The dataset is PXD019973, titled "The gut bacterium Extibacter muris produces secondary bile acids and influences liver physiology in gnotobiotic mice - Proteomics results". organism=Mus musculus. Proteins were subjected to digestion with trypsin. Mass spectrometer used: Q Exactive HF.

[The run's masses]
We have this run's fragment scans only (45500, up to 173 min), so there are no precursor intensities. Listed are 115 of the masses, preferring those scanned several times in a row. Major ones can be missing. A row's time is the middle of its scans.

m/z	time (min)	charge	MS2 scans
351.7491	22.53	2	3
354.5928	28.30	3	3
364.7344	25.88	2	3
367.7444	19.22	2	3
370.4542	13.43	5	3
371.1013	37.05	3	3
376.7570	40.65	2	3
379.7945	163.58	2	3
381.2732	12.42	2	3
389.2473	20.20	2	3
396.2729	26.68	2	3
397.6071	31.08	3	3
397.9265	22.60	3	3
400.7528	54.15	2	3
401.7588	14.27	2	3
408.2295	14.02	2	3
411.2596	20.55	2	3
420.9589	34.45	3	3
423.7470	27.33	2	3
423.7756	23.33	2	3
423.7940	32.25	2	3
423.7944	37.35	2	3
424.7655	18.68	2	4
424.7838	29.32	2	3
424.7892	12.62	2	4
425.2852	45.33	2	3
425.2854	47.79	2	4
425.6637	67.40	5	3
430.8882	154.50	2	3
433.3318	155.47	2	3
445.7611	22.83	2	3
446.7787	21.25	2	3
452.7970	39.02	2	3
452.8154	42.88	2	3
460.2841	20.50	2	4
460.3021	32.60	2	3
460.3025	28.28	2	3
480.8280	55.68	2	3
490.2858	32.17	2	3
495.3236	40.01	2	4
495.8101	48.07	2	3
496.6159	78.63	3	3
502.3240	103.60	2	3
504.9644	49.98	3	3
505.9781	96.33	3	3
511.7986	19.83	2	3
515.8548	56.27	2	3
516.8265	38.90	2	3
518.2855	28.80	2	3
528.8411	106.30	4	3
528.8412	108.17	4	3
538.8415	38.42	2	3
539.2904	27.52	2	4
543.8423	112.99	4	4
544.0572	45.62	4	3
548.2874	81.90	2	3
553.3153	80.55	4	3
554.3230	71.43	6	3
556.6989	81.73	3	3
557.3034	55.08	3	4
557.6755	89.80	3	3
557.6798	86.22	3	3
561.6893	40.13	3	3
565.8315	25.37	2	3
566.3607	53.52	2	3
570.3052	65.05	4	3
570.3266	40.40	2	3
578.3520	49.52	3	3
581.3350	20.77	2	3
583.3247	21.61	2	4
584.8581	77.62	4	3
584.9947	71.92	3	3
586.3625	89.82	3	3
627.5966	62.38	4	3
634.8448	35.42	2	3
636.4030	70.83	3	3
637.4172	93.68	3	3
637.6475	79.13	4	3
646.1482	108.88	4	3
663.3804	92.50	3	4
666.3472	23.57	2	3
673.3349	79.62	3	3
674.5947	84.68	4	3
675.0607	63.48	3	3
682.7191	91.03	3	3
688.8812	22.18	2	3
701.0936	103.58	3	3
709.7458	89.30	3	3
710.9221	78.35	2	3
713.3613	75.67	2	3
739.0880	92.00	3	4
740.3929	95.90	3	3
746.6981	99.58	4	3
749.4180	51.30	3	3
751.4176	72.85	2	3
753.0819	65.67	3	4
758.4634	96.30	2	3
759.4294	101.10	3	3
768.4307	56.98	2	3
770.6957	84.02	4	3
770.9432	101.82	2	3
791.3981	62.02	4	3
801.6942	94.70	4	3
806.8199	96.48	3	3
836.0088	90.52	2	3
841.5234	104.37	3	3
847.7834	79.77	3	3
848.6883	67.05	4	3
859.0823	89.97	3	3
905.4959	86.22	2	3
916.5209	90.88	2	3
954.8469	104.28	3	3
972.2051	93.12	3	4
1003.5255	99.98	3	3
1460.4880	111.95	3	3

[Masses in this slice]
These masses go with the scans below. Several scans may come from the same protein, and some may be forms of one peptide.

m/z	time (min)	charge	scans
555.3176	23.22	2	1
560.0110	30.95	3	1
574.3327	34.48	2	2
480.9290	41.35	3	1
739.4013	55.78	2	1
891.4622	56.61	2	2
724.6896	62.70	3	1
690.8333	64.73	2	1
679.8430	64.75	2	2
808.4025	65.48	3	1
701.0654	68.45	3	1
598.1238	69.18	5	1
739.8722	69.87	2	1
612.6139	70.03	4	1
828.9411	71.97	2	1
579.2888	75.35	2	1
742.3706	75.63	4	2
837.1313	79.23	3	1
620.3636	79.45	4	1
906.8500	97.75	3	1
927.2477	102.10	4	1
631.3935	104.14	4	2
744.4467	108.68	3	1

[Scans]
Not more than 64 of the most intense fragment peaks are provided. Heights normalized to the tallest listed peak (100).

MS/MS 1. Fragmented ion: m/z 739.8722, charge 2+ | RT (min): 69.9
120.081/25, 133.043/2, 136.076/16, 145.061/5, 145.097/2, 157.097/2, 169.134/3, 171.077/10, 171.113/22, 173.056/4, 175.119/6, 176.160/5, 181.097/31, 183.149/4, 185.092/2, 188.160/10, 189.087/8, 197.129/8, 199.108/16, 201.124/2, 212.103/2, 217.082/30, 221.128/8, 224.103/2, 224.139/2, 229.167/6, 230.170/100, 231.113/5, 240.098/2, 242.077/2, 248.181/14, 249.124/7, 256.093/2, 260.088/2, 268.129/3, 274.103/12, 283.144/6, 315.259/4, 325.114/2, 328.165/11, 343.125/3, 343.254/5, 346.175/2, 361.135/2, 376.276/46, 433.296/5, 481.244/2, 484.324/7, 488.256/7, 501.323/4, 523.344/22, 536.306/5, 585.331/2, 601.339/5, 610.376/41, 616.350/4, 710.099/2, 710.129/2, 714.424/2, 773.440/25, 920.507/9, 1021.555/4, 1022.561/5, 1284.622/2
Candidate sequences:
1) TDGSPTFYSFK(+229.16)	99%
Source protein: Kininogen-1 (Kng1, O08677)
What each peak is:
120.081/25 imm(F), 133.043/2 ?, 136.076/16 imm(Y), 145.061/5 ?, 145.097/2 ?, 157.097/2 ?, 169.134/3 ?, 171.077/10 ?, 171.113/22 ?, 173.056/4 ?, 175.119/6 ?, 176.160/5 ?, 181.097/31 ?, 183.149/4 ?, 185.092/2 ?, 188.160/10 ?, 189.087/8 a(2), 197.129/8 ?, 199.108/16 ?, 201.124/2 ?, 212.103/2 ?, 217.082/30 b(2), 221.128/8 ?, 224.103/2 ?, 224.139/2 ?, 229.167/6 ?, 230.170/100 intact tag, 231.113/5 ?, 240.098/2 ?, 242.077/2 internal-DGS-18, 248.181/14 ?, 249.124/7 ?, 256.093/2 b(3)-18, 260.088/2 internal-DGS, 268.129/3 ?, 274.103/12 b(3), 283.144/6 ?, 315.259/4 ?, 325.114/2 ?, 328.165/11 internal-PTF-18, 343.125/3 b(4)-18, 343.254/5 ?, 346.175/2 internal-PTF, 361.135/2 b(4), 376.276/46 y(1), 433.296/5 ?, 481.244/2 ?, 484.324/7 ?, 488.256/7 ?, 501.323/4 ?, 523.344/22 y(2), 536.306/5 ?, 585.331/2 ?, 601.339/5 ?, 610.376/41 y(3), 616.350/4 ?, 710.099/2 ?, 710.129/2 ?, 714.424/2 ?, 773.440/25 y(4), 920.507/9 y(5), 1021.555/4 y(6), 1022.561/5 y(6)+i, 1284.622/2 ?

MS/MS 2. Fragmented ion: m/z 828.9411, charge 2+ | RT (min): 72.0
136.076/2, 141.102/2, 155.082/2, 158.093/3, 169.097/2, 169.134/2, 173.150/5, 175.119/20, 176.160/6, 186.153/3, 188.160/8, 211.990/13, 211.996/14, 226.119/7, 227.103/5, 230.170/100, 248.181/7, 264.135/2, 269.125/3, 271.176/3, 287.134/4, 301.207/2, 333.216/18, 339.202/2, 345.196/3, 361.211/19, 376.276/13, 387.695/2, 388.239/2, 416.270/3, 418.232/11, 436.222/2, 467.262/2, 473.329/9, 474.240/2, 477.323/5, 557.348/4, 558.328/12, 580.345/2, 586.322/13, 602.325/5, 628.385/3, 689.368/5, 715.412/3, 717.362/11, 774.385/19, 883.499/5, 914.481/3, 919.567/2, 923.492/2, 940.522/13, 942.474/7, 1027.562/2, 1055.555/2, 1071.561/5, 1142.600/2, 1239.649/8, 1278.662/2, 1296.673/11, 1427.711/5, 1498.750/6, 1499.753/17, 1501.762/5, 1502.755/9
Candidate sequences:
1) (+229.16)-MGPAMGPALGAGIER	99%
Source protein: Heterogeneous nuclear ribonucleoprotein M (Hnrnpm, Q9D0E1)
What each peak is:
136.076/2 ?, 141.102/2 ?, 155.082/2 ?, 158.093/3 y(1)-17, 169.097/2 ?, 169.134/2 ?, 173.150/5 ?, 175.119/20 y(1), 176.160/6 ?, 186.153/3 ?, 188.160/8 ?, 211.990/13 ?, 211.996/14 ?, 226.119/7 internal-GPA, 227.103/5 ?, 230.170/100 intact tag, 248.181/7 ?, 264.135/2 ?, 269.125/3 ?, 271.176/3 ?, 287.134/4 y(2)-17, 301.207/2 ?, 333.216/18 a(1), 339.202/2 internal-GPAL, 345.196/3 ?, 361.211/19 b(1), 376.276/13 ?, 387.695/2 ?, 388.239/2 ?, 416.270/3 ?, 418.232/11 b(2), 436.222/2 ?, 467.262/2 internal-PALGAG, 473.329/9 ?, 474.240/2 ?, 477.323/5 ?, 557.348/4 ?, 558.328/12 a(4), 580.345/2 ?, 586.322/13 b(4), 602.325/5 y(6), 628.385/3 ?, 689.368/5 a(5), 715.412/3 y(7), 717.362/11 b(5), 774.385/19 b(6), 883.499/5 y(9), 914.481/3 a(8), 919.567/2 ?, 923.492/2 y(10)-17, 940.522/13 y(10), 942.474/7 b(8), 1027.562/2 a(9), 1055.555/2 b(9), 1071.561/5 y(11), 1142.600/2 y(12), 1239.649/8 y(13), 1278.662/2 y(14)-18, 1296.673/11 y(14), 1427.711/5 ?, 1498.750/6 ?, 1499.753/17 ?, 1501.762/5 ?, 1502.755/9 ?

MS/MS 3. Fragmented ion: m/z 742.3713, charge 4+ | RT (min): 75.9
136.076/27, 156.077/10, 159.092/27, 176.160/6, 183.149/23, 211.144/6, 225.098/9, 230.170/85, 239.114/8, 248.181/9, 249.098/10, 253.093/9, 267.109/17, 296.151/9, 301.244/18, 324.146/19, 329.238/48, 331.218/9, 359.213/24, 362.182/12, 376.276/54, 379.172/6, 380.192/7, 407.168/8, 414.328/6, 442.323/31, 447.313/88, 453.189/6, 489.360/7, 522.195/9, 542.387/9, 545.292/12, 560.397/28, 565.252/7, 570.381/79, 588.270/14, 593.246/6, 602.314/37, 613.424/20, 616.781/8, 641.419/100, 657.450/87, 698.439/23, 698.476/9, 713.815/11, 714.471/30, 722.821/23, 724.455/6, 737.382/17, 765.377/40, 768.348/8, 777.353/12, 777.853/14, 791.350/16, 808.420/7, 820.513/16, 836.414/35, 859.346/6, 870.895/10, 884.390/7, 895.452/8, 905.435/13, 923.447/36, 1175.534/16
Candidate sequences:
1) (+229.16)-EWGYASHN(+0.98)GPDHWHELYPIAK(+229.16)	95%
Source protein: Carbonic anhydrase 3 (Ca3, P16015)
What each peak is:
136.076/27 imm(Y), 156.077/10 ?, 159.092/27 imm(W), 176.160/6 ?, 183.149/23 internal-PI-28, 211.144/6 internal-PI, 225.098/9 internal-SH, 230.170/85 intact tag, 239.114/8 internal-HE-28, 248.181/9 ?, 249.098/10 internal-HE-18, 253.093/9 internal-HN(+0.98), 267.109/17 internal-HE, 296.151/9 internal-HW-28, 301.244/18 ?, 324.146/19 internal-HW, 329.238/48 ?, 331.218/9 a(1), 359.213/24 b(1), 362.182/12 internal-HEL-18, 376.276/54 y(1), 379.172/6 ?, 380.192/7 internal-HEL, 407.168/8 internal-HN(+0.98)GP, 414.328/6 ?, 442.323/31 ?, 447.313/88 y(2), 453.189/6 internal-WHE, 489.360/7 ?, 522.195/9 ?, 542.387/9 y(3)-18, 545.292/12 b(2), 560.397/28 y(3), 565.252/7 ?, 570.381/79 ?, 588.270/14 b(8)^2, 593.246/6 ?, 602.314/37 b(3), 613.424/20 ?, 616.781/8 b(9)^2, 641.419/100 ?, 657.450/87 y(4), 698.439/23 ?, 698.476/9 ?, 713.815/11 b(11)-18^2, 714.471/30 ?, 722.821/23 b(11)^2, 724.455/6 ?, 737.382/17 a(4), 765.377/40 b(4), 768.348/8 ?, 777.353/12 ?, 777.853/14 ?, 791.350/16 b(12)^2, 808.420/7 a(5), 820.513/16 y(5), 836.414/35 b(5), 859.346/6 ?, 870.895/10 ?, 884.390/7 b(13)^2, 895.452/8 a(6), 905.435/13 b(6)-18, 923.447/36 b(6), 1175.534/16 b(8)

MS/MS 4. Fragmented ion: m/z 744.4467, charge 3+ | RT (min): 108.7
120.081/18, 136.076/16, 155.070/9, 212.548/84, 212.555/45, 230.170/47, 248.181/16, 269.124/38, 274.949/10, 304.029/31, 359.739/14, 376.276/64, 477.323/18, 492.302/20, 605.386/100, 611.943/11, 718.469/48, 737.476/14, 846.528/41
Candidate sequences:
1) (+229.16)-VYLIQGTQVYVFLTK(+229.16) selected as M+1	98%
Source protein: Hemopexin (Hpx, Q91X72)
What each peak is:
120.081/18 imm(F), 136.076/16 imm(Y), 155.070/9 ?, 212.548/84 ?, 212.555/45 ?, 230.170/47 intact tag, 248.181/16 ?, 269.124/38 ?, 274.949/10 ?, 304.029/31 ?, 359.739/14 ?, 376.276/64 y(1), 477.323/18 y(2), 492.302/20 b(2), 605.386/100 b(3), 611.943/11 ?, 718.469/48 b(4), 737.476/14 y(4), 846.528/41 b(5)

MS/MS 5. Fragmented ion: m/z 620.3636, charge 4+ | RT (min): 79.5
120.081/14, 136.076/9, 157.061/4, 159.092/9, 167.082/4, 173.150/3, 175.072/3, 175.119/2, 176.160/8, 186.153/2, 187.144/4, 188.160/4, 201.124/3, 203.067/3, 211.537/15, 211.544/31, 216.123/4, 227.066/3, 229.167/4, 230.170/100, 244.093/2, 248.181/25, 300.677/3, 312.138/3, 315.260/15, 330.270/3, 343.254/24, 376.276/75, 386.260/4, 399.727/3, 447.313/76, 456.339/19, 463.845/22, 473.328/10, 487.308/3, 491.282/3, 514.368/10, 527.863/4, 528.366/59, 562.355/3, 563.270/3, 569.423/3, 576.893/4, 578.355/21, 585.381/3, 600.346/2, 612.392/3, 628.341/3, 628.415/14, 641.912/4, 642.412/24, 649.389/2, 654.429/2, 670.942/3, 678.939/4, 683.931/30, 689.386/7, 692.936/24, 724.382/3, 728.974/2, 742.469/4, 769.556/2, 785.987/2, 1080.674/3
Candidate sequences:
1) (+229.16)-LLLK(+229.16)EPMTVSSDQMAK(+229.16)	99%
Source protein: Carbonic anhydrase 3 (Ca3, P16015)
What each peak is:
120.081/14 ?, 136.076/9 ?, 157.061/4 internal-SS-18, 159.092/9 ?, 167.082/4 ?, 173.150/3 ?, 175.072/3 internal-SS, 175.119/2 ?, 176.160/8 ?, 186.153/2 ?, 187.144/4 ?, 188.160/4 ?, 201.124/3 internal-TV, 203.067/3 internal-SD, 211.537/15 ?, 211.544/31 ?, 216.123/4 ?, 227.066/3 ?, 229.167/4 ?, 230.170/100 intact tag, 244.093/2 internal-DQ, 248.181/25 ?, 300.677/3 ?, 312.138/3 ?, 315.260/15 a(1), 330.270/3 ?, 343.254/24 b(1), 376.276/75 y(1), 386.260/4 ?, 399.727/3 ?, 447.313/76 y(2), 456.339/19 b(2), 463.845/22 b(4)^2, 473.328/10 ?, 487.308/3 internal-K(+229.16)E, 491.282/3 ?, 514.368/10 ?, 527.863/4 ?, 528.366/59 b(5)^2, 562.355/3 ?, 563.270/3 ?, 569.423/3 b(3), 576.893/4 b(6)^2, 578.355/21 y(3), 585.381/3 ?, 600.346/2 ?, 612.392/3 ?, 628.341/3 ?, 628.415/14 ?, 641.912/4 ?, 642.412/24 b(7)^2, 649.389/2 ?, 654.429/2 ?, 670.942/3 ?, 678.939/4 ?, 683.931/30 b(8)-18^2, 689.386/7 y(4)-17, 692.936/24 b(8)^2, 724.382/3 ?, 728.974/2 ?, 742.469/4 b(9)^2, 769.556/2 ?, 785.987/2 b(10)^2, 1080.674/3 ?

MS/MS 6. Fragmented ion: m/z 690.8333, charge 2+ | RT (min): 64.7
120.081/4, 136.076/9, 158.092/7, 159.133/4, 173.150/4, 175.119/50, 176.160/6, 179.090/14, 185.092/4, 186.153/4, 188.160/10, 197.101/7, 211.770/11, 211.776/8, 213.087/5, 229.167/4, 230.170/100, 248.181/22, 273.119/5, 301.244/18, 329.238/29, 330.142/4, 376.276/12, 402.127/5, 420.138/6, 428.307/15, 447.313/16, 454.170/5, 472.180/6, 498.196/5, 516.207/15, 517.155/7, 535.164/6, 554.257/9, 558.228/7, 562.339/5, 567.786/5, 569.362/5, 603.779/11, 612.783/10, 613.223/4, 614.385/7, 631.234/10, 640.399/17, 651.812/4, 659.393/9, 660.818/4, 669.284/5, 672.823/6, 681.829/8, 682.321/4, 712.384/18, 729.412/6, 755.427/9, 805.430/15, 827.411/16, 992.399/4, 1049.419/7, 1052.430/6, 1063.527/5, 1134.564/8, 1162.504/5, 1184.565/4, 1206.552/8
Candidate sequences:
1) (+229.16)-VVFDDTYDR with a sodium ion in place of a proton (+21.982 Da); the site is not settled	90%
Source protein: Carbonic anhydrase 3 (Ca3, P16015)
What each peak is:
120.081/4 imm(F), 136.076/9 imm(Y), 158.092/7 y(1)-17, 159.133/4 ?, 173.150/4 ?, 175.119/50 y(1), 176.160/6 ?, 179.090/14 ?, 185.092/4 ?, 186.153/4 ?, 188.160/10 ?, 197.101/7 ?, 211.770/11 ?, 211.776/8 ?, 213.087/5 ?, 229.167/4 ?, 230.170/100 intact tag, 248.181/22 ?, 273.119/5 y(2)-17, 301.244/18 a(1), 329.238/29 b(1), 330.142/4 ?, 376.276/12 ?, 402.127/5 ?, 420.138/6 ?, 428.307/15 b(2), 447.313/16 ?, 454.170/5 ?, 472.180/6 ?, 498.196/5 ?, 516.207/15 ?, 517.155/7 internal-D(+21.98)DTY, 535.164/6 ?, 554.257/9 y(4), 558.228/7 ?, 562.339/5 ?, 567.786/5 ?, 569.362/5 ?, 603.779/11 ?, 612.783/10 ?, 613.223/4 ?, 614.385/7 ?, 631.234/10 ?, 640.399/17 ?, 651.812/4 ?, 659.393/9 ?, 660.818/4 ?, 669.284/5 y(5), 672.823/6 ?, 681.829/8 parent-18^2, 682.321/4 parent-17^2, 712.384/18 b(4), 729.412/6 ?, 755.427/9 ?, 805.430/15 ?, 827.411/16 b(5), 992.399/4 ?, 1049.419/7 ?, 1052.430/6 y(8), 1063.527/5 ?, 1134.564/8 ?, 1162.504/5 ?, 1184.565/4 ?, 1206.552/8 b(8)

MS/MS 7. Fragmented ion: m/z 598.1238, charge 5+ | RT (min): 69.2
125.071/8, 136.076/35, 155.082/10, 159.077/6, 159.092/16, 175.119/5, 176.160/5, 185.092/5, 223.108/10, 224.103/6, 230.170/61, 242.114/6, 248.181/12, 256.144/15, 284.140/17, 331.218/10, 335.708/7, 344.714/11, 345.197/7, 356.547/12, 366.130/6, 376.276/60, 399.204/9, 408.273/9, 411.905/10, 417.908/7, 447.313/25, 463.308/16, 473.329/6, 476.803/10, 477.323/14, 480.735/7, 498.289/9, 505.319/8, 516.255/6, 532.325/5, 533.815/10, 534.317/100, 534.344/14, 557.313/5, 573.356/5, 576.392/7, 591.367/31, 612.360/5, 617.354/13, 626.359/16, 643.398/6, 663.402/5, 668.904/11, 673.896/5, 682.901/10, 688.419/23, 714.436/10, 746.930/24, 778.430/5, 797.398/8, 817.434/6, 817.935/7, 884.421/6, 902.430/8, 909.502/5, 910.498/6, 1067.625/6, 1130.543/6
Candidate sequences:
1) (+229.16)-DIK(+229.16)HDPSLQPWSASYDPGSAK(+229.16)	99%
Source protein: Carbonic anhydrase 3 (Ca3, P16015)
What each peak is:
125.071/8 ?, 136.076/35 imm(Y), 155.082/10 internal-PG, 159.077/6 internal-SA, 159.092/16 imm(W), 175.119/5 ?, 176.160/5 ?, 185.092/5 internal-PS, 223.108/10 ?, 224.103/6 internal-PGS-18, 230.170/61 intact tag, 242.114/6 internal-PGS, 248.181/12 ?, 256.144/15 internal-PW-28, 284.140/17 internal-PW, 331.218/10 ?, 335.708/7 y(5)-18^2, 344.714/11 y(5)^2, 345.197/7 b(1), 356.547/12 b(5)^3, 366.130/6 internal-SYD, 376.276/60 y(1), 399.204/9 ?, 408.273/9 b(3)^2, 411.905/10 ?, 417.908/7 b(7)^3, 447.313/25 y(2), 463.308/16 ?, 473.329/6 ?, 476.803/10 b(4)^2, 477.323/14 ?, 480.735/7 ?, 498.289/9 b(9)^3, 505.319/8 ?, 516.255/6 ?, 532.325/5 ?, 533.815/10 ?, 534.317/100 b(5)^2, 534.344/14 y(3), 557.313/5 ?, 573.356/5 y(4)-18, 576.392/7 ?, 591.367/31 y(4), 612.360/5 ?, 617.354/13 b(7)-18^2, 626.359/16 b(7)^2, 643.398/6 ?, 663.402/5 ?, 668.904/11 ?, 673.896/5 b(8)-18^2, 682.901/10 b(8)^2, 688.419/23 y(5), 714.436/10 ?, 746.930/24 b(9)^2, 778.430/5 ?, 797.398/8 ?, 817.434/6 ?, 817.935/7 ?, 884.421/6 ?, 902.430/8 ?, 909.502/5 ?, 910.498/6 ?, 1067.625/6 b(5), 1130.543/6 ?

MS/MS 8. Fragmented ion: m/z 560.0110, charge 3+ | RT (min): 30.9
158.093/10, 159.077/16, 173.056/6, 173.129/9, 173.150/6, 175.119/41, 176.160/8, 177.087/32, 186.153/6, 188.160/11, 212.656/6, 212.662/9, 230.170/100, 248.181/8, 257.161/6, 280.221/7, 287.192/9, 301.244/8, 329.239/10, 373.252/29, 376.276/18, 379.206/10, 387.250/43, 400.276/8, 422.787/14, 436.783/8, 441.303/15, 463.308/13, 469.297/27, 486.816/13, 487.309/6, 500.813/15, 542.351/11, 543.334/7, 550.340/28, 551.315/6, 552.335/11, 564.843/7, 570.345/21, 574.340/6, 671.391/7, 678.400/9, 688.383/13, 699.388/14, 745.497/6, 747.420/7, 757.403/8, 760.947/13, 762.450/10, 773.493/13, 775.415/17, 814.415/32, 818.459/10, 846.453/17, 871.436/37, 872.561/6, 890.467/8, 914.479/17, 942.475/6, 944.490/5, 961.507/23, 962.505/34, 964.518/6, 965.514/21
Candidate sequences:
1) (+229.16)-K(+229.16)GEVQQSSK(+229.16)	99%
Source protein: Cingulin (Cgn, P59242)
What each peak is:
158.093/10 ?, 159.077/16 ?, 173.056/6 ?, 173.129/9 ?, 173.150/6 ?, 175.119/41 ?, 176.160/8 ?, 177.087/32 ?, 186.153/6 ?, 188.160/11 ?, 212.656/6 ?, 212.662/9 ?, 230.170/100 intact tag, 248.181/8 ?, 257.161/6 ?, 280.221/7 ?, 287.192/9 ?, 301.244/8 ?, 329.239/10 ?, 373.252/29 ?, 376.276/18 y(1), 379.206/10 ?, 387.250/43 b(3)^2, 400.276/8 ?, 422.787/14 ?, 436.783/8 b(4)^2, 441.303/15 ?, 463.308/13 y(2), 469.297/27 ?, 486.816/13 ?, 487.309/6 ?, 500.813/15 b(5)^2, 542.351/11 ?, 543.334/7 ?, 550.340/28 y(3), 551.315/6 ?, 552.335/11 ?, 564.843/7 b(6)^2, 570.345/21 ?, 574.340/6 ?, 671.391/7 ?, 678.400/9 y(4), 688.383/13 ?, 699.388/14 ?, 745.497/6 a(3), 747.420/7 ?, 757.403/8 ?, 760.947/13 ?, 762.450/10 ?, 773.493/13 b(3), 775.415/17 ?, 814.415/32 ?, 818.459/10 ?, 846.453/17 ?, 871.436/37 ?, 872.561/6 b(4), 890.467/8 ?, 914.479/17 ?, 942.475/6 ?, 944.490/5 ?, 961.507/23 ?, 962.505/34 ?, 964.518/6 ?, 965.514/21 ?
Probably co-isolated: (+229.16)-GLSSNSAVR [z=2] - y(1) 175.12, b(2) 400.28, b(3) 487.31, b(4) 574.34, b(5) 688.38, b(6) 775.42, b(7) 846.45

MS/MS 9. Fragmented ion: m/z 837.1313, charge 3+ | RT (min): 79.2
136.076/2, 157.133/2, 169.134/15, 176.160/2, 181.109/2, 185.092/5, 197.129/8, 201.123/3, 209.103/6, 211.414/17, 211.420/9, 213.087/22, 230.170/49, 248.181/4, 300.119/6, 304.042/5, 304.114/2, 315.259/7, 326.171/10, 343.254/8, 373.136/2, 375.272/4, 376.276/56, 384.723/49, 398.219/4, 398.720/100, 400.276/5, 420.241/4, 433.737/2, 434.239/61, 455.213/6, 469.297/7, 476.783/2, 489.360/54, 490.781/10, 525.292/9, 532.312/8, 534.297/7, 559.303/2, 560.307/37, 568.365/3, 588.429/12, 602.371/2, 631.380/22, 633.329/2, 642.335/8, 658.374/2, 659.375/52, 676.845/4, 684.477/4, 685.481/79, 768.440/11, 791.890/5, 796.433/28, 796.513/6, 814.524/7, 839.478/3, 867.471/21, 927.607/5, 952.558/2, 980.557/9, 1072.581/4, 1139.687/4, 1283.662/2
Candidate sequences:
1) (+229.16)-IGC(+57.02)VHAISTDSPDLEPVLK(+229.16)	99%
Source protein: Kininogen-1 (Kng1, O08677)
What each peak is:
136.076/2 ?, 157.133/2 ?, 169.134/15 internal-PV-28, 176.160/2 ?, 181.109/2 internal-HA-28, 185.092/5 internal-SP, 197.129/8 internal-PV, 201.123/3 internal-IS, 209.103/6 internal-HA, 211.414/17 ?, 211.420/9 ?, 213.087/22 internal-PD, 230.170/49 intact tag, 248.181/4 ?, 300.119/6 internal-DSP, 304.042/5 ?, 304.114/2 internal-STD, 315.259/7 a(1), 326.171/10 internal-PDL, 343.254/8 b(1), 373.136/2 ?, 375.272/4 ?, 376.276/56 y(1), 384.723/49 ?, 398.219/4 ?, 398.720/100 b(5)^2, 400.276/5 b(2), 420.241/4 ?, 433.737/2 ?, 434.239/61 b(6)^2, 455.213/6 internal-PDLE, 469.297/7 ?, 476.783/2 ?, 489.360/54 y(2), 490.781/10 b(7)^2, 525.292/9 b(8)-18^2, 532.312/8 a(3), 534.297/7 b(8)^2, 559.303/2 ?, 560.307/37 b(3), 568.365/3 ?, 588.429/12 y(3), 602.371/2 ?, 631.380/22 a(4), 633.329/2 b(10)-18^2, 642.335/8 b(10)^2, 658.374/2 ?, 659.375/52 b(4), 676.845/4 b(11)-18^2, 684.477/4 ?, 685.481/79 y(4), 768.440/11 a(5), 791.890/5 b(13)^2, 796.433/28 b(5), 796.513/6 y(5)-18, 814.524/7 y(5), 839.478/3 a(6), 867.471/21 b(6), 927.607/5 y(6), 952.558/2 a(7), 980.557/9 b(7), 1072.581/4 ?, 1139.687/4 y(8), 1283.662/2 b(10)

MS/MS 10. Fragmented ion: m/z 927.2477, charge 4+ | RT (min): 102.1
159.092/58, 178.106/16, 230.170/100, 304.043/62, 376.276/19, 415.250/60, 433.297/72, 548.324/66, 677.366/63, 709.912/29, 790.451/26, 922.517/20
Candidate sequences:
1) (+229.16)-GQPPVVDGELYNEVK(+229.16)VEESSWLIEDGK(+229.16) selected as M+2	80%
2) (+229.16)-GQPPVVDGELYN(+0.98)EVK(+229.16)VEESSWLIEDGK(+229.16) selected as M+1	10%
Source protein: Nuclear migration protein nudC (Nudc, O35685)
What each peak is under the best match:
159.092/58 imm(W), 178.106/16 ?, 230.170/100 intact tag, 304.043/62 ?, 376.276/19 y(1), 415.250/60 b(2), 433.297/72 y(2), 548.324/66 y(3), 677.366/63 y(4), 709.912/29 ?, 790.451/26 y(5), 922.517/20 b(7)

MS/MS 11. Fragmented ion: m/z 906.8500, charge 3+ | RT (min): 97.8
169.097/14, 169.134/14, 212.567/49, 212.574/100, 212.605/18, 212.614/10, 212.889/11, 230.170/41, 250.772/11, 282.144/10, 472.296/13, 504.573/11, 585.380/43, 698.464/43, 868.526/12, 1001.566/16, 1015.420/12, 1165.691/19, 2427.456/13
Candidate sequences:
1) (+229.16)-ELILSSEPSPAVTPVTPTTLIAPR	90%
Source protein: Sorting nexin-2 (Snx2, Q9CWK8)
What each peak is:
169.097/14 ?, 169.134/14 ?, 212.567/49 ?, 212.574/100 ?, 212.605/18 ?, 212.614/10 ?, 212.889/11 ?, 230.170/41 intact tag, 250.772/11 ?, 282.144/10 internal-PSP, 472.296/13 b(2), 504.573/11 ?, 585.380/43 b(3), 698.464/43 b(4), 868.526/12 y(8), 1001.566/16 b(7), 1015.420/12 ?, 1165.691/19 y(11), 2427.456/13 ?

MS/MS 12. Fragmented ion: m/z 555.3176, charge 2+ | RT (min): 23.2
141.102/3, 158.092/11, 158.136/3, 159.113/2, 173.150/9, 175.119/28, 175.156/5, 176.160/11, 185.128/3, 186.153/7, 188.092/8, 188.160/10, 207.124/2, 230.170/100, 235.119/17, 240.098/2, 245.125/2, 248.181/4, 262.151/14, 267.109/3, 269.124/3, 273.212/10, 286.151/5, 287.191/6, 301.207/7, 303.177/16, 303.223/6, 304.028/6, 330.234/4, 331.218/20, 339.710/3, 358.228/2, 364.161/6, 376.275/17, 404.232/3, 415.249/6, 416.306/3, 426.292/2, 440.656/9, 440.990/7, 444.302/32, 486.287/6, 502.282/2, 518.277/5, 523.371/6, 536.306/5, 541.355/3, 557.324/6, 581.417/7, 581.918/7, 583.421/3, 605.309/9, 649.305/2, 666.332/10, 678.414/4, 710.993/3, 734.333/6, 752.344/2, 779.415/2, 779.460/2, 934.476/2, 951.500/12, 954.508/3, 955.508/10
Candidate sequences:
1) (+229.16)-TLPHEQR	98%
Source protein: Cingulin (Cgn, P59242) (or a close relative)
What each peak is:
141.102/3 ?, 158.092/11 y(1)-17, 158.136/3 ?, 159.113/2 ?, 173.150/9 ?, 175.119/28 y(1), 175.156/5 ?, 176.160/11 ?, 185.128/3 ?, 186.153/7 ?, 188.092/8 ?, 188.160/10 ?, 207.124/2 ?, 230.170/100 intact tag, 235.119/17 ?, 240.098/2 ?, 245.125/2 ?, 248.181/4 ?, 262.151/14 ?, 267.109/3 ?, 269.124/3 ?, 273.212/10 ?, 286.151/5 y(2)-17, 287.191/6 ?, 301.207/7 ?, 303.177/16 y(2), 303.223/6 a(1), 304.028/6 ?, 330.234/4 ?, 331.218/20 b(1), 339.710/3 b(4)^2, 358.228/2 ?, 364.161/6 internal-PHE, 376.275/17 ?, 404.232/3 b(5)^2, 415.249/6 ?, 416.306/3 a(2), 426.292/2 b(2)-18, 440.656/9 ?, 440.990/7 ?, 444.302/32 b(2), 486.287/6 ?, 502.282/2 ?, 518.277/5 ?, 523.371/6 ?, 536.306/5 ?, 541.355/3 b(3), 557.324/6 ?, 581.417/7 ?, 581.918/7 ?, 583.421/3 ?, 605.309/9 ?, 649.305/2 y(5)-17, 666.332/10 y(5), 678.414/4 b(4), 710.993/3 ?, 734.333/6 ?, 752.344/2 ?, 779.415/2 y(6), 779.460/2 ?, 934.476/2 ?, 951.500/12 ?, 954.508/3 ?, 955.508/10 ?

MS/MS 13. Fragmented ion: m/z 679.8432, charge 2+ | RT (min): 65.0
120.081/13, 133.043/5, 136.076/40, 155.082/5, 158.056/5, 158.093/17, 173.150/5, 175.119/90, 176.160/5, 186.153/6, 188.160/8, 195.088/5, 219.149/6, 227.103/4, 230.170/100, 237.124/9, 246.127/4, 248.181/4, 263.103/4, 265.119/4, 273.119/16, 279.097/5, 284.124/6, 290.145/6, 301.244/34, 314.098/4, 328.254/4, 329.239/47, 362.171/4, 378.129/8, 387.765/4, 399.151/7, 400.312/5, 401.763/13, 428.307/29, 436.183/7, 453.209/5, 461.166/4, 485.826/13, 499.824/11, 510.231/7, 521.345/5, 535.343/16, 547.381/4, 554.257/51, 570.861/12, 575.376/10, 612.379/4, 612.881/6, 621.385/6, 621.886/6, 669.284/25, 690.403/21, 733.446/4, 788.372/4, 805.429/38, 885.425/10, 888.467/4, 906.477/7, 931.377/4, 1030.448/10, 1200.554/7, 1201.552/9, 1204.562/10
Relative to scan 6, the neutral mass is about 21.98 Da lighter. The peaks in common include that scan's b(1), b(2), y(1), y(4) and y(5). Moved by the same mass: that scan's b(4) to 690.40, b(5) to 805.43, y(8) to 1030.45.
Candidate sequences:
1) (+229.16)-VVFDDTYDR	99%
Source protein: Carbonic anhydrase 3 (Ca3, P16015)
What each peak is:
120.081/13 imm(F), 133.043/5 ?, 136.076/40 imm(Y), 155.082/5 ?, 158.056/5 ?, 158.093/17 y(1)-17, 173.150/5 ?, 175.119/90 y(1), 176.160/5 ?, 186.153/6 ?, 188.160/8 ?, 195.088/5 ?, 219.149/6 ?, 227.103/4 ?, 230.170/100 intact tag, 237.124/9 internal-TY-28, 246.127/4 ?, 248.181/4 ?, 263.103/4 internal-FD, 265.119/4 internal-TY, 273.119/16 y(2)-17, 279.097/5 internal-YD, 284.124/6 ?, 290.145/6 y(2), 301.244/34 a(1), 314.098/4 ?, 328.254/4 ?, 329.239/47 b(1), 362.171/4 internal-VFD, 378.129/8 internal-FDD, 387.765/4 ?, 399.151/7 ?, 400.312/5 a(2), 401.763/13 ?, 428.307/29 b(2), 436.183/7 y(3)-17, 453.209/5 y(3), 461.166/4 ?, 485.826/13 ?, 499.824/11 ?, 510.231/7 ?, 521.345/5 ?, 535.343/16 ?, 547.381/4 a(3), 554.257/51 y(4), 570.861/12 ?, 575.376/10 b(3), 612.379/4 ?, 612.881/6 ?, 621.385/6 ?, 621.886/6 ?, 669.284/25 y(5), 690.403/21 b(4), 733.446/4 ?, 788.372/4 ?, 805.429/38 b(5), 885.425/10 ?, 888.467/4 b(6)-18, 906.477/7 b(6), 931.377/4 y(7), 1030.448/10 y(8), 1200.554/7 ?, 1201.552/9 ?, 1204.562/10 ?

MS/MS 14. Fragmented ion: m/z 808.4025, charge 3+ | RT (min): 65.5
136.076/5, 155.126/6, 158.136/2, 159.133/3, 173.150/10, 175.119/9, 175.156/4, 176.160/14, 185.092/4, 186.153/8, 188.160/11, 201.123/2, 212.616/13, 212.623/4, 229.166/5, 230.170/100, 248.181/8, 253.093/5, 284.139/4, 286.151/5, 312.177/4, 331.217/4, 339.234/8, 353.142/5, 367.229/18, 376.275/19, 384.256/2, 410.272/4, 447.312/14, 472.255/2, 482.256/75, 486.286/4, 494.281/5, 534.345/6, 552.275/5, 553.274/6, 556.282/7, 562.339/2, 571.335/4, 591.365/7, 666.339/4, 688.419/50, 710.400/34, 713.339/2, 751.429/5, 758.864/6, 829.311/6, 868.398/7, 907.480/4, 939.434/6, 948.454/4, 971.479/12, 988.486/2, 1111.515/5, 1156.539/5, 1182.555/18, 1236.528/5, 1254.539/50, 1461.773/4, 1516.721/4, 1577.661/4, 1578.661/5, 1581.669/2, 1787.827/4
Relative to scan 7, the neutral mass is about 563.40 Da lighter. Recurring here: scan 7's y(1), y(2), y(3), y(4) and y(5).
Candidate sequences:
1) (+229.16)-HDPSLQPWSASYDPGSAK(+229.16) with a sodium ion in place of a proton (+21.982 Da) (unlocalised)	90%
Source protein: Carbonic anhydrase 3 (Ca3, P16015)
What each peak is:
136.076/5 imm(Y), 155.126/6 ?, 158.136/2 ?, 159.133/3 ?, 173.150/10 ?, 175.119/9 ?, 175.156/4 ?, 176.160/14 ?, 185.092/4 ?, 186.153/8 ?, 188.160/11 ?, 201.123/2 ?, 212.616/13 ?, 212.623/4 ?, 229.166/5 ?, 230.170/100 intact tag, 248.181/8 ?, 253.093/5 ?, 284.139/4 ?, 286.151/5 ?, 312.177/4 ?, 331.217/4 ?, 339.234/8 a(1), 353.142/5 ?, 367.229/18 b(1), 376.275/19 y(1), 384.256/2 ?, 410.272/4 ?, 447.312/14 y(2), 472.255/2 ?, 482.256/75 b(2), 486.286/4 ?, 494.281/5 ?, 534.345/6 y(3), 552.275/5 ?, 553.274/6 ?, 556.282/7 ?, 562.339/2 ?, 571.335/4 ?, 591.365/7 y(4), 666.339/4 b(4), 688.419/50 y(5), 710.400/34 ?, 713.339/2 ?, 751.429/5 ?, 758.864/6 y(12)^2, 829.311/6 ?, 868.398/7 b(13)^2, 907.480/4 b(6), 939.434/6 ?, 948.454/4 ?, 971.479/12 y(16)^2, 988.486/2 y(7), 1111.515/5 ?, 1156.539/5 ?, 1182.555/18 ?, 1236.528/5 ?, 1254.539/50 ?, 1461.773/4 ?, 1516.721/4 y(12), 1577.661/4 ?, 1578.661/5 ?, 1581.669/2 ?, 1787.827/4 ?

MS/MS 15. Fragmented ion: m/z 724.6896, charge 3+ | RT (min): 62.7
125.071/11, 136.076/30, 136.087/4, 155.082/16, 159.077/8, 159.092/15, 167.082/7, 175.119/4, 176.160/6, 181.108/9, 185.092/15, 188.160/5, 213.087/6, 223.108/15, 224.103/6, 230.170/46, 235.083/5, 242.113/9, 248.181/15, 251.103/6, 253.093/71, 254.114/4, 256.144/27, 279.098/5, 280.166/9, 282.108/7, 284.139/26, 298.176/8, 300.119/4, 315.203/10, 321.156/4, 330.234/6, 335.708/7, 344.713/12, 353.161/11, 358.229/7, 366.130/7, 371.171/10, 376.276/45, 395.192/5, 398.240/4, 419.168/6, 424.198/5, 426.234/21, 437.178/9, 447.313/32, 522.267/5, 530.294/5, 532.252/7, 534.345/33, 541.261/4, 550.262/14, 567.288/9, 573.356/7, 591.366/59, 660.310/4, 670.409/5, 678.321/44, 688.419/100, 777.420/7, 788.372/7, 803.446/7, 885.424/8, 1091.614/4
Against scan 14, the neutral mass is about 251.14 Da lighter. Recurring here: that scan's y(1), y(2), y(3), y(4) and y(5).
Candidate sequences:
1) HDPSLQPWSASYDPGSAK(+229.16)	99%
Source protein: Carbonic anhydrase 3 (Ca3, P16015)
What each peak is:
125.071/11 ?, 136.076/30 imm(Y), 136.087/4 ?, 155.082/16 internal-PG, 159.077/8 internal-SA, 159.092/15 imm(W), 167.082/7 internal-PS-18, 175.119/4 ?, 176.160/6 ?, 181.108/9 ?, 185.092/15 internal-PS, 188.160/5 ?, 213.087/6 internal-DP, 223.108/15 internal-SY-28, 224.103/6 internal-PGS-18, 230.170/46 intact tag, 235.083/5 b(2)-18, 242.113/9 internal-PGS, 248.181/15 ?, 251.103/6 internal-SY, 253.093/71 b(2), 254.114/4 ?, 256.144/27 internal-PW-28, 279.098/5 internal-YD, 280.166/9 internal-PSL-18, 282.108/7 internal-DPS-18, 284.139/26 internal-PW, 298.176/8 internal-PSL, 300.119/4 internal-DPS, 315.203/10 ?, 321.156/4 ?, 330.234/6 ?, 335.708/7 y(5)-18^2, 344.713/12 y(5)^2, 353.161/11 internal-PWS-18, 358.229/7 ?, 366.130/7 internal-SYD, 371.171/10 internal-PWS, 376.276/45 y(1), 395.192/5 ?, 398.240/4 ?, 419.168/6 b(4)-18, 424.198/5 ?, 426.234/21 internal-PSLQ, 437.178/9 b(4), 447.313/32 y(2), 522.267/5 a(5), 530.294/5 ?, 532.252/7 b(5)-18, 534.345/33 y(3), 541.261/4 ?, 550.262/14 b(5), 567.288/9 ?, 573.356/7 y(4)-18, 591.366/59 y(4), 660.310/4 b(6)-18, 670.409/5 y(5)-18, 678.321/44 b(6), 688.419/100 y(5), 777.420/7 ?, 788.372/7 ?, 803.446/7 y(6), 885.424/8 ?, 1091.614/4 ?

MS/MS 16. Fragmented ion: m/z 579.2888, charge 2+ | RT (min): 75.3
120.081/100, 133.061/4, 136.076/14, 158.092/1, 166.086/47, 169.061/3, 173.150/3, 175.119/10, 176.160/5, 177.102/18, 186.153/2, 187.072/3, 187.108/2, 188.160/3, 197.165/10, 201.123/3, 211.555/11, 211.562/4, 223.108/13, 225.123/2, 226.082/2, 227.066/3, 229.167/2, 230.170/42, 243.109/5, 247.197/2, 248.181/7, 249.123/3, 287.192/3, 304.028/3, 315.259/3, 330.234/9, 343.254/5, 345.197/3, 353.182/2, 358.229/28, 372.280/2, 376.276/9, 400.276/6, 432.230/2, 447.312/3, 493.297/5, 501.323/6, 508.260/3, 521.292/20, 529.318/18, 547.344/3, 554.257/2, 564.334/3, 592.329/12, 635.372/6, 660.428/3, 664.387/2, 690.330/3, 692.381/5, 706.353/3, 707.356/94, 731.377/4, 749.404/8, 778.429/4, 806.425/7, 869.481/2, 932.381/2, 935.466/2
Candidate sequences:
1) (+229.16)-QYADVEGF	99%
Source protein: Isoform 2 of Heterogeneous nuclear ribonucleoprotein K (Hnrnpk, P61979-2) (or a close relative)
What each peak is:
120.081/100 imm(F), 133.061/4 ?, 136.076/14 imm(Y), 158.092/1 ?, 166.086/47 y(1), 169.061/3 ?, 173.150/3 ?, 175.119/10 ?, 176.160/5 ?, 177.102/18 ?, 186.153/2 ?, 187.072/3 internal-AD, 187.108/2 ?, 188.160/3 ?, 197.165/10 ?, 201.123/3 ?, 211.555/11 ?, 211.562/4 ?, 223.108/13 y(2), 225.123/2 ?, 226.082/2 ?, 227.066/3 ?, 229.167/2 ?, 230.170/42 intact tag, 243.109/5 ?, 247.197/2 ?, 248.181/7 ?, 249.123/3 ?, 287.192/3 ?, 304.028/3 ?, 315.259/3 ?, 330.234/9 a(1), 343.254/5 ?, 345.197/3 ?, 353.182/2 ?, 358.229/28 b(1), 372.280/2 ?, 376.276/9 ?, 400.276/6 ?, 432.230/2 ?, 447.312/3 ?, 493.297/5 a(2), 501.323/6 ?, 508.260/3 ?, 521.292/20 b(2), 529.318/18 ?, 547.344/3 ?, 554.257/2 ?, 564.334/3 a(3), 592.329/12 b(3), 635.372/6 ?, 660.428/3 ?, 664.387/2 ?, 690.330/3 b(4)-17, 692.381/5 ?, 706.353/3 ?, 707.356/94 b(4), 731.377/4 ?, 749.404/8 ?, 778.429/4 a(5), 806.425/7 b(5), 869.481/2 ?, 932.381/2 ?, 935.466/2 b(6)

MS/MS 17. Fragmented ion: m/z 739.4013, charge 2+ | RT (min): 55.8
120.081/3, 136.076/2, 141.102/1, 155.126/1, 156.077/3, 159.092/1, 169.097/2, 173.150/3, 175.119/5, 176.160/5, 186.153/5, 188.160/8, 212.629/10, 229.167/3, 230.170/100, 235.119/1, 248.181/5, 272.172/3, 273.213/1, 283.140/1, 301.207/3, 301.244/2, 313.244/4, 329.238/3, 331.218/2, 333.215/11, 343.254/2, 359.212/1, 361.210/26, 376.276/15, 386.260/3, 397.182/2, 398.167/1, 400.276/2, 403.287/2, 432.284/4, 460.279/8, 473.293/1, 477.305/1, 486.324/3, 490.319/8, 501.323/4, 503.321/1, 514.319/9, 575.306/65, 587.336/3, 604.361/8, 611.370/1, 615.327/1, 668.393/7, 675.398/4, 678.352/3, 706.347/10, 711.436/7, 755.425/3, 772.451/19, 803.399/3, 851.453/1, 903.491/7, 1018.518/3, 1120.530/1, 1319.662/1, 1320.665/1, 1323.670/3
Candidate sequences:
1) (+229.16)-MVDMPANNK(+229.16)	99%
Source protein: Methyltransferase-like 26 (Mettl26, Q9DCS2)
What each peak is:
120.081/3 ?, 136.076/2 ?, 141.102/1 internal-PA-28, 155.126/1 ?, 156.077/3 ?, 159.092/1 ?, 169.097/2 internal-PA, 173.150/3 ?, 175.119/5 ?, 176.160/5 ?, 186.153/5 ?, 188.160/8 ?, 212.629/10 ?, 229.167/3 ?, 230.170/100 intact tag, 235.119/1 ?, 248.181/5 ?, 272.172/3 ?, 273.213/1 ?, 283.140/1 internal-PAN, 301.207/3 ?, 301.244/2 ?, 313.244/4 ?, 329.238/3 ?, 331.218/2 ?, 333.215/11 a(1), 343.254/2 ?, 359.212/1 ?, 361.210/26 b(1), 376.276/15 y(1), 386.260/3 ?, 397.182/2 internal-PANN, 398.167/1 ?, 400.276/2 ?, 403.287/2 ?, 432.284/4 a(2), 460.279/8 b(2), 473.293/1 y(2)-17, 477.305/1 ?, 486.324/3 ?, 490.319/8 y(2), 501.323/4 ?, 503.321/1 ?, 514.319/9 ?, 575.306/65 b(3), 587.336/3 y(3)-17, 604.361/8 y(3), 611.370/1 ?, 615.327/1 ?, 668.393/7 ?, 675.398/4 y(4), 678.352/3 a(4), 706.347/10 b(4), 711.436/7 ?, 755.425/3 y(5)-17, 772.451/19 y(5), 803.399/3 b(5), 851.453/1 ?, 903.491/7 y(6), 1018.518/3 y(7), 1120.530/1 ?, 1319.662/1 ?, 1320.665/1 ?, 1323.670/3 ?

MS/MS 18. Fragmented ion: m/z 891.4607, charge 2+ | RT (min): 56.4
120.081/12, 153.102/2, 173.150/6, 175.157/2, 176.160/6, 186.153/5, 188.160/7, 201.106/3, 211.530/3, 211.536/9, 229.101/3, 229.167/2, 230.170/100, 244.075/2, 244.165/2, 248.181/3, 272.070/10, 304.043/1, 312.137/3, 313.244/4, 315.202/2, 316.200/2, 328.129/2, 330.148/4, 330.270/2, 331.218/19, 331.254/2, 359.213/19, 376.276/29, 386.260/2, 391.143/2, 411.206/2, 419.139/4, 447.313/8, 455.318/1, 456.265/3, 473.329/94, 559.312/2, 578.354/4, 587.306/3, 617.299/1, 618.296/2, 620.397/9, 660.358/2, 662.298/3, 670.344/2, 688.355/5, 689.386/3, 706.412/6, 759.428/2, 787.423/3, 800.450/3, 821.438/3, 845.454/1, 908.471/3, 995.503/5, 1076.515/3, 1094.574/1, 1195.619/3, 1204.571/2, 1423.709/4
Compared with scan 5, the neutral mass is about 696.52 Da lighter. Shared peaks include that scan's y(1), y(2) and y(3).
Candidate sequences:
1) (+229.16)-EPMTVSSDQMAK(+229.16)	99%
Source protein: Carbonic anhydrase 3 (Ca3, P16015)
What each peak is:
120.081/12 ?, 153.102/2 ?, 173.150/6 ?, 175.157/2 ?, 176.160/6 ?, 186.153/5 ?, 188.160/7 ?, 201.106/3 ?, 211.530/3 ?, 211.536/9 ?, 229.101/3 ?, 229.167/2 ?, 230.170/100 intact tag, 244.075/2 ?, 244.165/2 ?, 248.181/3 ?, 272.070/10 ?, 304.043/1 ?, 312.137/3 internal-PMT-18, 313.244/4 ?, 315.202/2 ?, 316.200/2 ?, 328.129/2 ?, 330.148/4 internal-PMT, 330.270/2 ?, 331.218/19 a(1), 331.254/2 ?, 359.213/19 b(1), 376.276/29 y(1), 386.260/2 ?, 391.143/2 ?, 411.206/2 ?, 419.139/4 ?, 447.313/8 y(2), 455.318/1 ?, 456.265/3 b(2), 473.329/94 ?, 559.312/2 a(3), 578.354/4 y(3), 587.306/3 b(3), 617.299/1 ?, 618.296/2 ?, 620.397/9 ?, 660.358/2 a(4), 662.298/3 ?, 670.344/2 b(4)-18, 688.355/5 b(4), 689.386/3 y(4)-17, 706.412/6 y(4), 759.428/2 a(5), 787.423/3 b(5), 800.450/3 ?, 821.438/3 y(5), 845.454/1 ?, 908.471/3 y(6), 995.503/5 y(7), 1076.515/3 b(8), 1094.574/1 y(8), 1195.619/3 y(9), 1204.571/2 b(9), 1423.709/4 y(11)

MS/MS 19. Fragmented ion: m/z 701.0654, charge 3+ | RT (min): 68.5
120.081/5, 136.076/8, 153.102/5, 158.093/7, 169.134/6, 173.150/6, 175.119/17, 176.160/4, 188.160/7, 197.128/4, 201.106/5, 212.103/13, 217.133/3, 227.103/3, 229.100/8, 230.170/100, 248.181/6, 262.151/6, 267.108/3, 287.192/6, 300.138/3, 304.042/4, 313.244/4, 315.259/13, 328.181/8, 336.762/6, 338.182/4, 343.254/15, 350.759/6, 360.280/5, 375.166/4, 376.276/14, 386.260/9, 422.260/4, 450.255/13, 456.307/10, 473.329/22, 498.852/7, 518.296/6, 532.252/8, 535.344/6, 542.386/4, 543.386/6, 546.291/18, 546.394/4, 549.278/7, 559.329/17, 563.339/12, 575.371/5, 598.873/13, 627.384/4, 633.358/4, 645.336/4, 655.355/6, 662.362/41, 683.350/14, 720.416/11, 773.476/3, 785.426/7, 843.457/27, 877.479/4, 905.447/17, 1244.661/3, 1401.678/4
Candidate sequences:
1) (+229.16)-LK(+229.16)PNLGN(+0.98)GADLPNYR	95%
Source protein: Nuclear migration protein nudC (Nudc, O35685)
What each peak is:
120.081/5 ?, 136.076/8 imm(Y), 153.102/5 ?, 158.093/7 y(1)-17, 169.134/6 ?, 173.150/6 ?, 175.119/17 y(1), 176.160/4 ?, 188.160/7 ?, 197.128/4 ?, 201.106/5 ?, 212.103/13 ?, 217.133/3 ?, 227.103/3 ?, 229.100/8 ?, 230.170/100 intact tag, 248.181/6 ?, 262.151/6 ?, 267.108/3 ?, 287.192/6 ?, 300.138/3 ?, 304.042/4 ?, 313.244/4 ?, 315.259/13 a(1), 328.181/8 ?, 336.762/6 ?, 338.182/4 y(2), 343.254/15 b(1), 350.759/6 b(2)^2, 360.280/5 ?, 375.166/4 internal-PNY, 376.276/14 ?, 386.260/9 ?, 422.260/4 ?, 450.255/13 ?, 456.307/10 b(4)^2, 473.329/22 ?, 498.852/7 ?, 518.296/6 ?, 532.252/8 y(4)-17, 535.344/6 ?, 542.386/4 ?, 543.386/6 ?, 546.291/18 ?, 546.394/4 ?, 549.278/7 y(4), 559.329/17 ?, 563.339/12 ?, 575.371/5 ?, 598.873/13 b(7)^2, 627.384/4 b(8)^2, 633.358/4 ?, 645.336/4 y(5)-17, 655.355/6 ?, 662.362/41 y(5), 683.350/14 ?, 720.416/11 b(10)^2, 773.476/3 ?, 785.426/7 ?, 843.457/27 ?, 877.479/4 ?, 905.447/17 y(8), 1244.661/3 ?, 1401.678/4 y(13)

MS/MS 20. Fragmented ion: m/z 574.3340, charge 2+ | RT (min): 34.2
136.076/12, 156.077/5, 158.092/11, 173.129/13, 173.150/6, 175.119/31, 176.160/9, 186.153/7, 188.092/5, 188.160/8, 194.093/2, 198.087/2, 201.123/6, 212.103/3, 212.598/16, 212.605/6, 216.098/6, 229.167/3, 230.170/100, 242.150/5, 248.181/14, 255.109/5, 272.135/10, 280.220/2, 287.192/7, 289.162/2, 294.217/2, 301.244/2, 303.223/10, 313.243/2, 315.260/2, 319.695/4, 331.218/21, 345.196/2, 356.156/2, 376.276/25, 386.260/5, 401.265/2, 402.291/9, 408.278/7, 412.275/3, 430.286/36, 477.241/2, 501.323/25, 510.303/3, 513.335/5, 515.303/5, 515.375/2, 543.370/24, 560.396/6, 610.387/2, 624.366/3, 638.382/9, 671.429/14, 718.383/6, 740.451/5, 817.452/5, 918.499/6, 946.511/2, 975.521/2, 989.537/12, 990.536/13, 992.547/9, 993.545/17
Candidate sequences:
1) (+229.16)-TVLQSTNR	99%
Source protein: Cingulin (Cgn, P59242)
What each peak is:
136.076/12 ?, 156.077/5 ?, 158.092/11 y(1)-17, 173.129/13 ?, 173.150/6 ?, 175.119/31 y(1), 176.160/9 ?, 186.153/7 ?, 188.092/5 ?, 188.160/8 ?, 194.093/2 ?, 198.087/2 ?, 201.123/6 ?, 212.103/3 ?, 212.598/16 ?, 212.605/6 ?, 216.098/6 ?, 229.167/3 ?, 230.170/100 intact tag, 242.150/5 ?, 248.181/14 ?, 255.109/5 ?, 272.135/10 y(2)-17, 280.220/2 ?, 287.192/7 ?, 289.162/2 y(2), 294.217/2 ?, 301.244/2 ?, 303.223/10 a(1), 313.243/2 ?, 315.260/2 ?, 319.695/4 ?, 331.218/21 b(1), 345.196/2 ?, 356.156/2 ?, 376.276/25 ?, 386.260/5 ?, 401.265/2 ?, 402.291/9 a(2), 408.278/7 ?, 412.275/3 b(2)-18, 430.286/36 b(2), 477.241/2 y(4), 501.323/25 ?, 510.303/3 ?, 513.335/5 ?, 515.303/5 ?, 515.375/2 a(3), 543.370/24 b(3), 560.396/6 ?, 610.387/2 ?, 624.366/3 ?, 638.382/9 ?, 671.429/14 b(4), 718.383/6 y(6), 740.451/5 b(5)-18, 817.452/5 y(7), 918.499/6 ?, 946.511/2 ?, 975.521/2 ?, 989.537/12 ?, 990.536/13 ?, 992.547/9 ?, 993.545/17 ?

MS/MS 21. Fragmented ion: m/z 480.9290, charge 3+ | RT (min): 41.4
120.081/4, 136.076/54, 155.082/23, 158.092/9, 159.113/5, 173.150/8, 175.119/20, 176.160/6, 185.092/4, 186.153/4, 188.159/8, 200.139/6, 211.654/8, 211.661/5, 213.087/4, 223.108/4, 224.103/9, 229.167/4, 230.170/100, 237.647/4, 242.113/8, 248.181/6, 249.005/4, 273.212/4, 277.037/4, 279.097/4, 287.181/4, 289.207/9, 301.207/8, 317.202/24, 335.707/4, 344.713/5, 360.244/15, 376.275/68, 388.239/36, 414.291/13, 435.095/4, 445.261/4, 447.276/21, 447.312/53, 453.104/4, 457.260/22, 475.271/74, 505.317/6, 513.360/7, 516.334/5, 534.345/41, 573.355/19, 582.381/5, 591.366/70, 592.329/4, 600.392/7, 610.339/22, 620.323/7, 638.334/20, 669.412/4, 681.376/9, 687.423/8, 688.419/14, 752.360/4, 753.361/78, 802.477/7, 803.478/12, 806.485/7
Against scan 15, the neutral mass is about 731.28 Da lighter. Recurring here: scan 15's y(1), y(2), y(3), y(4), y(5) and y(5)^2.
Candidate sequences:
1) (+229.16)-SASYDPGSAK(+229.16)	99%
Source protein: Carbonic anhydrase 3 (Ca3, P16015)
What each peak is:
120.081/4 ?, 136.076/54 imm(Y), 155.082/23 internal-PG, 158.092/9 ?, 159.113/5 ?, 173.150/8 ?, 175.119/20 ?, 176.160/6 ?, 185.092/4 internal-DP-28, 186.153/4 ?, 188.159/8 ?, 200.139/6 ?, 211.654/8 ?, 211.661/5 ?, 213.087/4 internal-DP, 223.108/4 ?, 224.103/9 internal-PGS-18, 229.167/4 ?, 230.170/100 intact tag, 237.647/4 ?, 242.113/8 internal-PGS, 248.181/6 ?, 249.005/4 ?, 273.212/4 ?, 277.037/4 ?, 279.097/4 internal-YD, 287.181/4 y(4)-18^2, 289.207/9 a(1), 301.207/8 ?, 317.202/24 b(1), 335.707/4 y(5)-18^2, 344.713/5 y(5)^2, 360.244/15 a(2), 376.275/68 y(1), 388.239/36 b(2), 414.291/13 ?, 435.095/4 ?, 445.261/4 ?, 447.276/21 a(3), 447.312/53 y(2), 453.104/4 ?, 457.260/22 b(3)-18, 475.271/74 b(3), 505.317/6 ?, 513.360/7 ?, 516.334/5 y(3)-18, 534.345/41 y(3), 573.355/19 y(4)-18, 582.381/5 ?, 591.366/70 y(4), 592.329/4 ?, 600.392/7 ?, 610.339/22 a(4), 620.323/7 b(4)-18, 638.334/20 b(4), 669.412/4 ?, 681.376/9 ?, 687.423/8 ?, 688.419/14 y(5), 752.360/4 ?, 753.361/78 b(5), 802.477/7 ?, 803.478/12 ?, 806.485/7 ?

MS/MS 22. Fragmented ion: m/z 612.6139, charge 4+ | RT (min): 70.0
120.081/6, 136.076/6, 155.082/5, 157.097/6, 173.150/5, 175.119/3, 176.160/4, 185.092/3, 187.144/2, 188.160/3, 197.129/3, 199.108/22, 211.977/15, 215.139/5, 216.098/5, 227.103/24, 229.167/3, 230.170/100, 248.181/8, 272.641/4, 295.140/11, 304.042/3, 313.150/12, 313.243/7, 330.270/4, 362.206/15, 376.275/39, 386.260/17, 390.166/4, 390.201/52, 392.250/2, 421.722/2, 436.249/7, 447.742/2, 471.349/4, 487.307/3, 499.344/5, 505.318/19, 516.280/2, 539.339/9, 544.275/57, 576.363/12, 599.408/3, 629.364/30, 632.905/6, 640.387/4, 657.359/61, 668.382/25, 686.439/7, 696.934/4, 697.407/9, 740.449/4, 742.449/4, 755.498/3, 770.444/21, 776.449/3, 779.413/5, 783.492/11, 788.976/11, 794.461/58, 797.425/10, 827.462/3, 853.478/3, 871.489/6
Candidate sequences:
1) (+229.16)-C(+57.02)PGLLTPSQIK(+229.16)PGTYK(+229.16)	99%
Source protein: 5-hydroxyisourate hydrolase (Urah, Q9CRB3)
What each peak is:
120.081/6 ?, 136.076/6 imm(Y), 155.082/5 internal-PG, 157.097/6 internal-PS-28, 173.150/5 ?, 175.119/3 ?, 176.160/4 ?, 185.092/3 internal-PS, 187.144/2 internal-LT-28, 188.160/3 ?, 197.129/3 internal-LT-18, 199.108/22 internal-TP, 211.977/15 ?, 215.139/5 internal-LT, 216.098/5 internal-SQ, 227.103/24 ?, 229.167/3 ?, 230.170/100 intact tag, 248.181/8 ?, 272.641/4 ?, 295.140/11 internal-PSQ-18, 304.042/3 ?, 313.150/12 internal-PSQ, 313.243/7 ?, 330.270/4 ?, 362.206/15 a(1), 376.275/39 y(1), 386.260/17 ?, 390.166/4 ?, 390.201/52 b(1), 392.250/2 ?, 421.722/2 ?, 436.249/7 ?, 447.742/2 ?, 471.349/4 internal-IK(+229.16), 487.307/3 ?, 499.344/5 ?, 505.318/19 ?, 516.280/2 a(3), 539.339/9 y(2), 544.275/57 b(3), 576.363/12 y(6)^2, 599.408/3 internal-QIK(+229.16), 629.364/30 a(4), 632.905/6 y(7)^2, 640.387/4 y(3), 657.359/61 b(4), 668.382/25 ?, 686.439/7 internal-SQIK(+229.16), 696.934/4 y(8)^2, 697.407/9 y(4), 740.449/4 y(9)^2, 742.449/4 a(5), 755.498/3 ?, 770.444/21 b(5), 776.449/3 y(5)-18, 779.413/5 ?, 783.492/11 internal-PSQIK(+229.16), 788.976/11 y(10)^2, 794.461/58 y(5), 797.425/10 ?, 827.462/3 ?, 853.478/3 b(6)-18, 871.489/6 b(6)

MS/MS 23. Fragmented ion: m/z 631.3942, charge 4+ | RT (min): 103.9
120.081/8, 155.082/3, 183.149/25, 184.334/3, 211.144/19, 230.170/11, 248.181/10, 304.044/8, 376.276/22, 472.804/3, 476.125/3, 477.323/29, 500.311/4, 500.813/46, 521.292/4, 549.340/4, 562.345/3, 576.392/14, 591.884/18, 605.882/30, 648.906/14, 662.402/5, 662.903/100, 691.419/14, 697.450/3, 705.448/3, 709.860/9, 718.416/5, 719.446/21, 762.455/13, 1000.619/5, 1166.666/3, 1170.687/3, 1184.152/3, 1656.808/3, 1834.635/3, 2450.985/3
Candidate sequences:
1) (+229.16)-K(+229.16)EGGLGPLNIPLLADVTK(+229.16)	99%
Source protein: Peroxiredoxin-2 (Prdx2, Q61171)
What each peak is:
120.081/8 ?, 155.082/3 internal-GP, 183.149/25 internal-PL-28, 184.334/3 ?, 211.144/19 internal-PL, 230.170/11 intact tag, 248.181/10 ?, 304.044/8 ?, 376.276/22 y(1), 472.804/3 ?, 476.125/3 ?, 477.323/29 y(2), 500.311/4 ?, 500.813/46 b(6)^2, 521.292/4 ?, 549.340/4 b(7)^2, 562.345/3 ?, 576.392/14 y(3), 591.884/18 ?, 605.882/30 b(8)^2, 648.906/14 ?, 662.402/5 ?, 662.903/100 b(9)^2, 691.419/14 y(4), 697.450/3 ?, 705.448/3 ?, 709.860/9 ?, 718.416/5 ?, 719.446/21 b(10)^2, 762.455/13 y(5), 1000.619/5 b(6), 1166.666/3 ?, 1170.687/3 ?, 1184.152/3 ?, 1656.808/3 ?, 1834.635/3 ?, 2450.985/3 ?

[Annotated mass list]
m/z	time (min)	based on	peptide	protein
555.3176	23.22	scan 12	(+229.16)-TLPHEQR	Cgn (or a close relative)
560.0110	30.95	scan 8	(+229.16)-K(+229.16)GEVQQSSK(+229.16)	Cgn
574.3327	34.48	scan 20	(+229.16)-TVLQSTNR	Cgn
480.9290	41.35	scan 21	(+229.16)-SASYDPGSAK(+229.16)	Ca3
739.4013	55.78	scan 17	(+229.16)-MVDMPANNK(+229.16)	Mettl26
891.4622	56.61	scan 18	(+229.16)-EPMTVSSDQMAK(+229.16)	Ca3
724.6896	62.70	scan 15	HDPSLQPWSASYDPGSAK(+229.16)	Ca3
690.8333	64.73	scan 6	(+229.16)-VVFDDTYDR plus a sodium ion in place of a proton (+21.982 Da), site not determined	Ca3
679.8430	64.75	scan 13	(+229.16)-VVFDDTYDR	Ca3
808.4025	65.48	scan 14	(+229.16)-HDPSLQPWSASYDPGSAK(+229.16) and a sodium ion in place of a proton (+21.982 Da), position not fixed by the fragments	Ca3
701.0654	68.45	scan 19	(+229.16)-LK(+229.16)PNLGN(+0.98)GADLPNYR	Nudc
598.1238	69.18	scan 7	(+229.16)-DIK(+229.16)HDPSLQPWSASYDPGSAK(+229.16)	Ca3
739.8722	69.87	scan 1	TDGSPTFYSFK(+229.16)	Kng1
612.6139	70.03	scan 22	(+229.16)-C(+57.02)PGLLTPSQIK(+229.16)PGTYK(+229.16)	Urah
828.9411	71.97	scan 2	(+229.16)-MGPAMGPALGAGIER	Hnrnpm
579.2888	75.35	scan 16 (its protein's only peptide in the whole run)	(+229.16)-QYADVEGF	Hnrnpk (or a close relative) (rests on one peptide)
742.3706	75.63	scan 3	(+229.16)-EWGYASHN(+0.98)GPDHWHELYPIAK(+229.16)	Ca3
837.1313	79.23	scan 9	(+229.16)-IGC(+57.02)VHAISTDSPDLEPVLK(+229.16)	Kng1
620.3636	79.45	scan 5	(+229.16)-LLLK(+229.16)EPMTVSSDQMAK(+229.16)	Ca3
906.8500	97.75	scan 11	(+229.16)-ELILSSEPSPAVTPVTPTTLIAPR	Snx2
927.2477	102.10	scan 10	(+229.16)-GQPPVVDGELYNEVK(+229.16)VEESSWLIEDGK(+229.16) selected as M+2 (uncertain)	Nudc
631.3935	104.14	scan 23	(+229.16)-K(+229.16)EGGLGPLNIPLLADVTK(+229.16)	Prdx2
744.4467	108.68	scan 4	(+229.16)-VYLIQGTQVYVFLTK(+229.16) selected as M+1	Hpx

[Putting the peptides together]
- Scans 1 and 9: 2 peptides of Kininogen-1 (Kng1, O08677). These scans cover residues 65-75 and 142-160 of its 661 residues.
- Scans 3, 5, 6, 7, 13, 14, 15, 18 and 21: 7 peptides of Carbonic anhydrase 3 (Ca3, P16015). These scans cover residues 4-24, 37-57, 68-76 and 209-224 of its 260 residues.
- Scans 8, 12 and 20: 3 peptides of Cingulin (Cgn, P59242). These scans cover residues 197-203, 402-410 and 1057-1064 of its 1191 residues. 1 of the peptides could also come from a close relative.
- Scans 10 and 19: 2 peptides of Nuclear migration protein nudC (Nudc, O35685). These scans cover residues 160-174 and 214-240 of its 332 residues.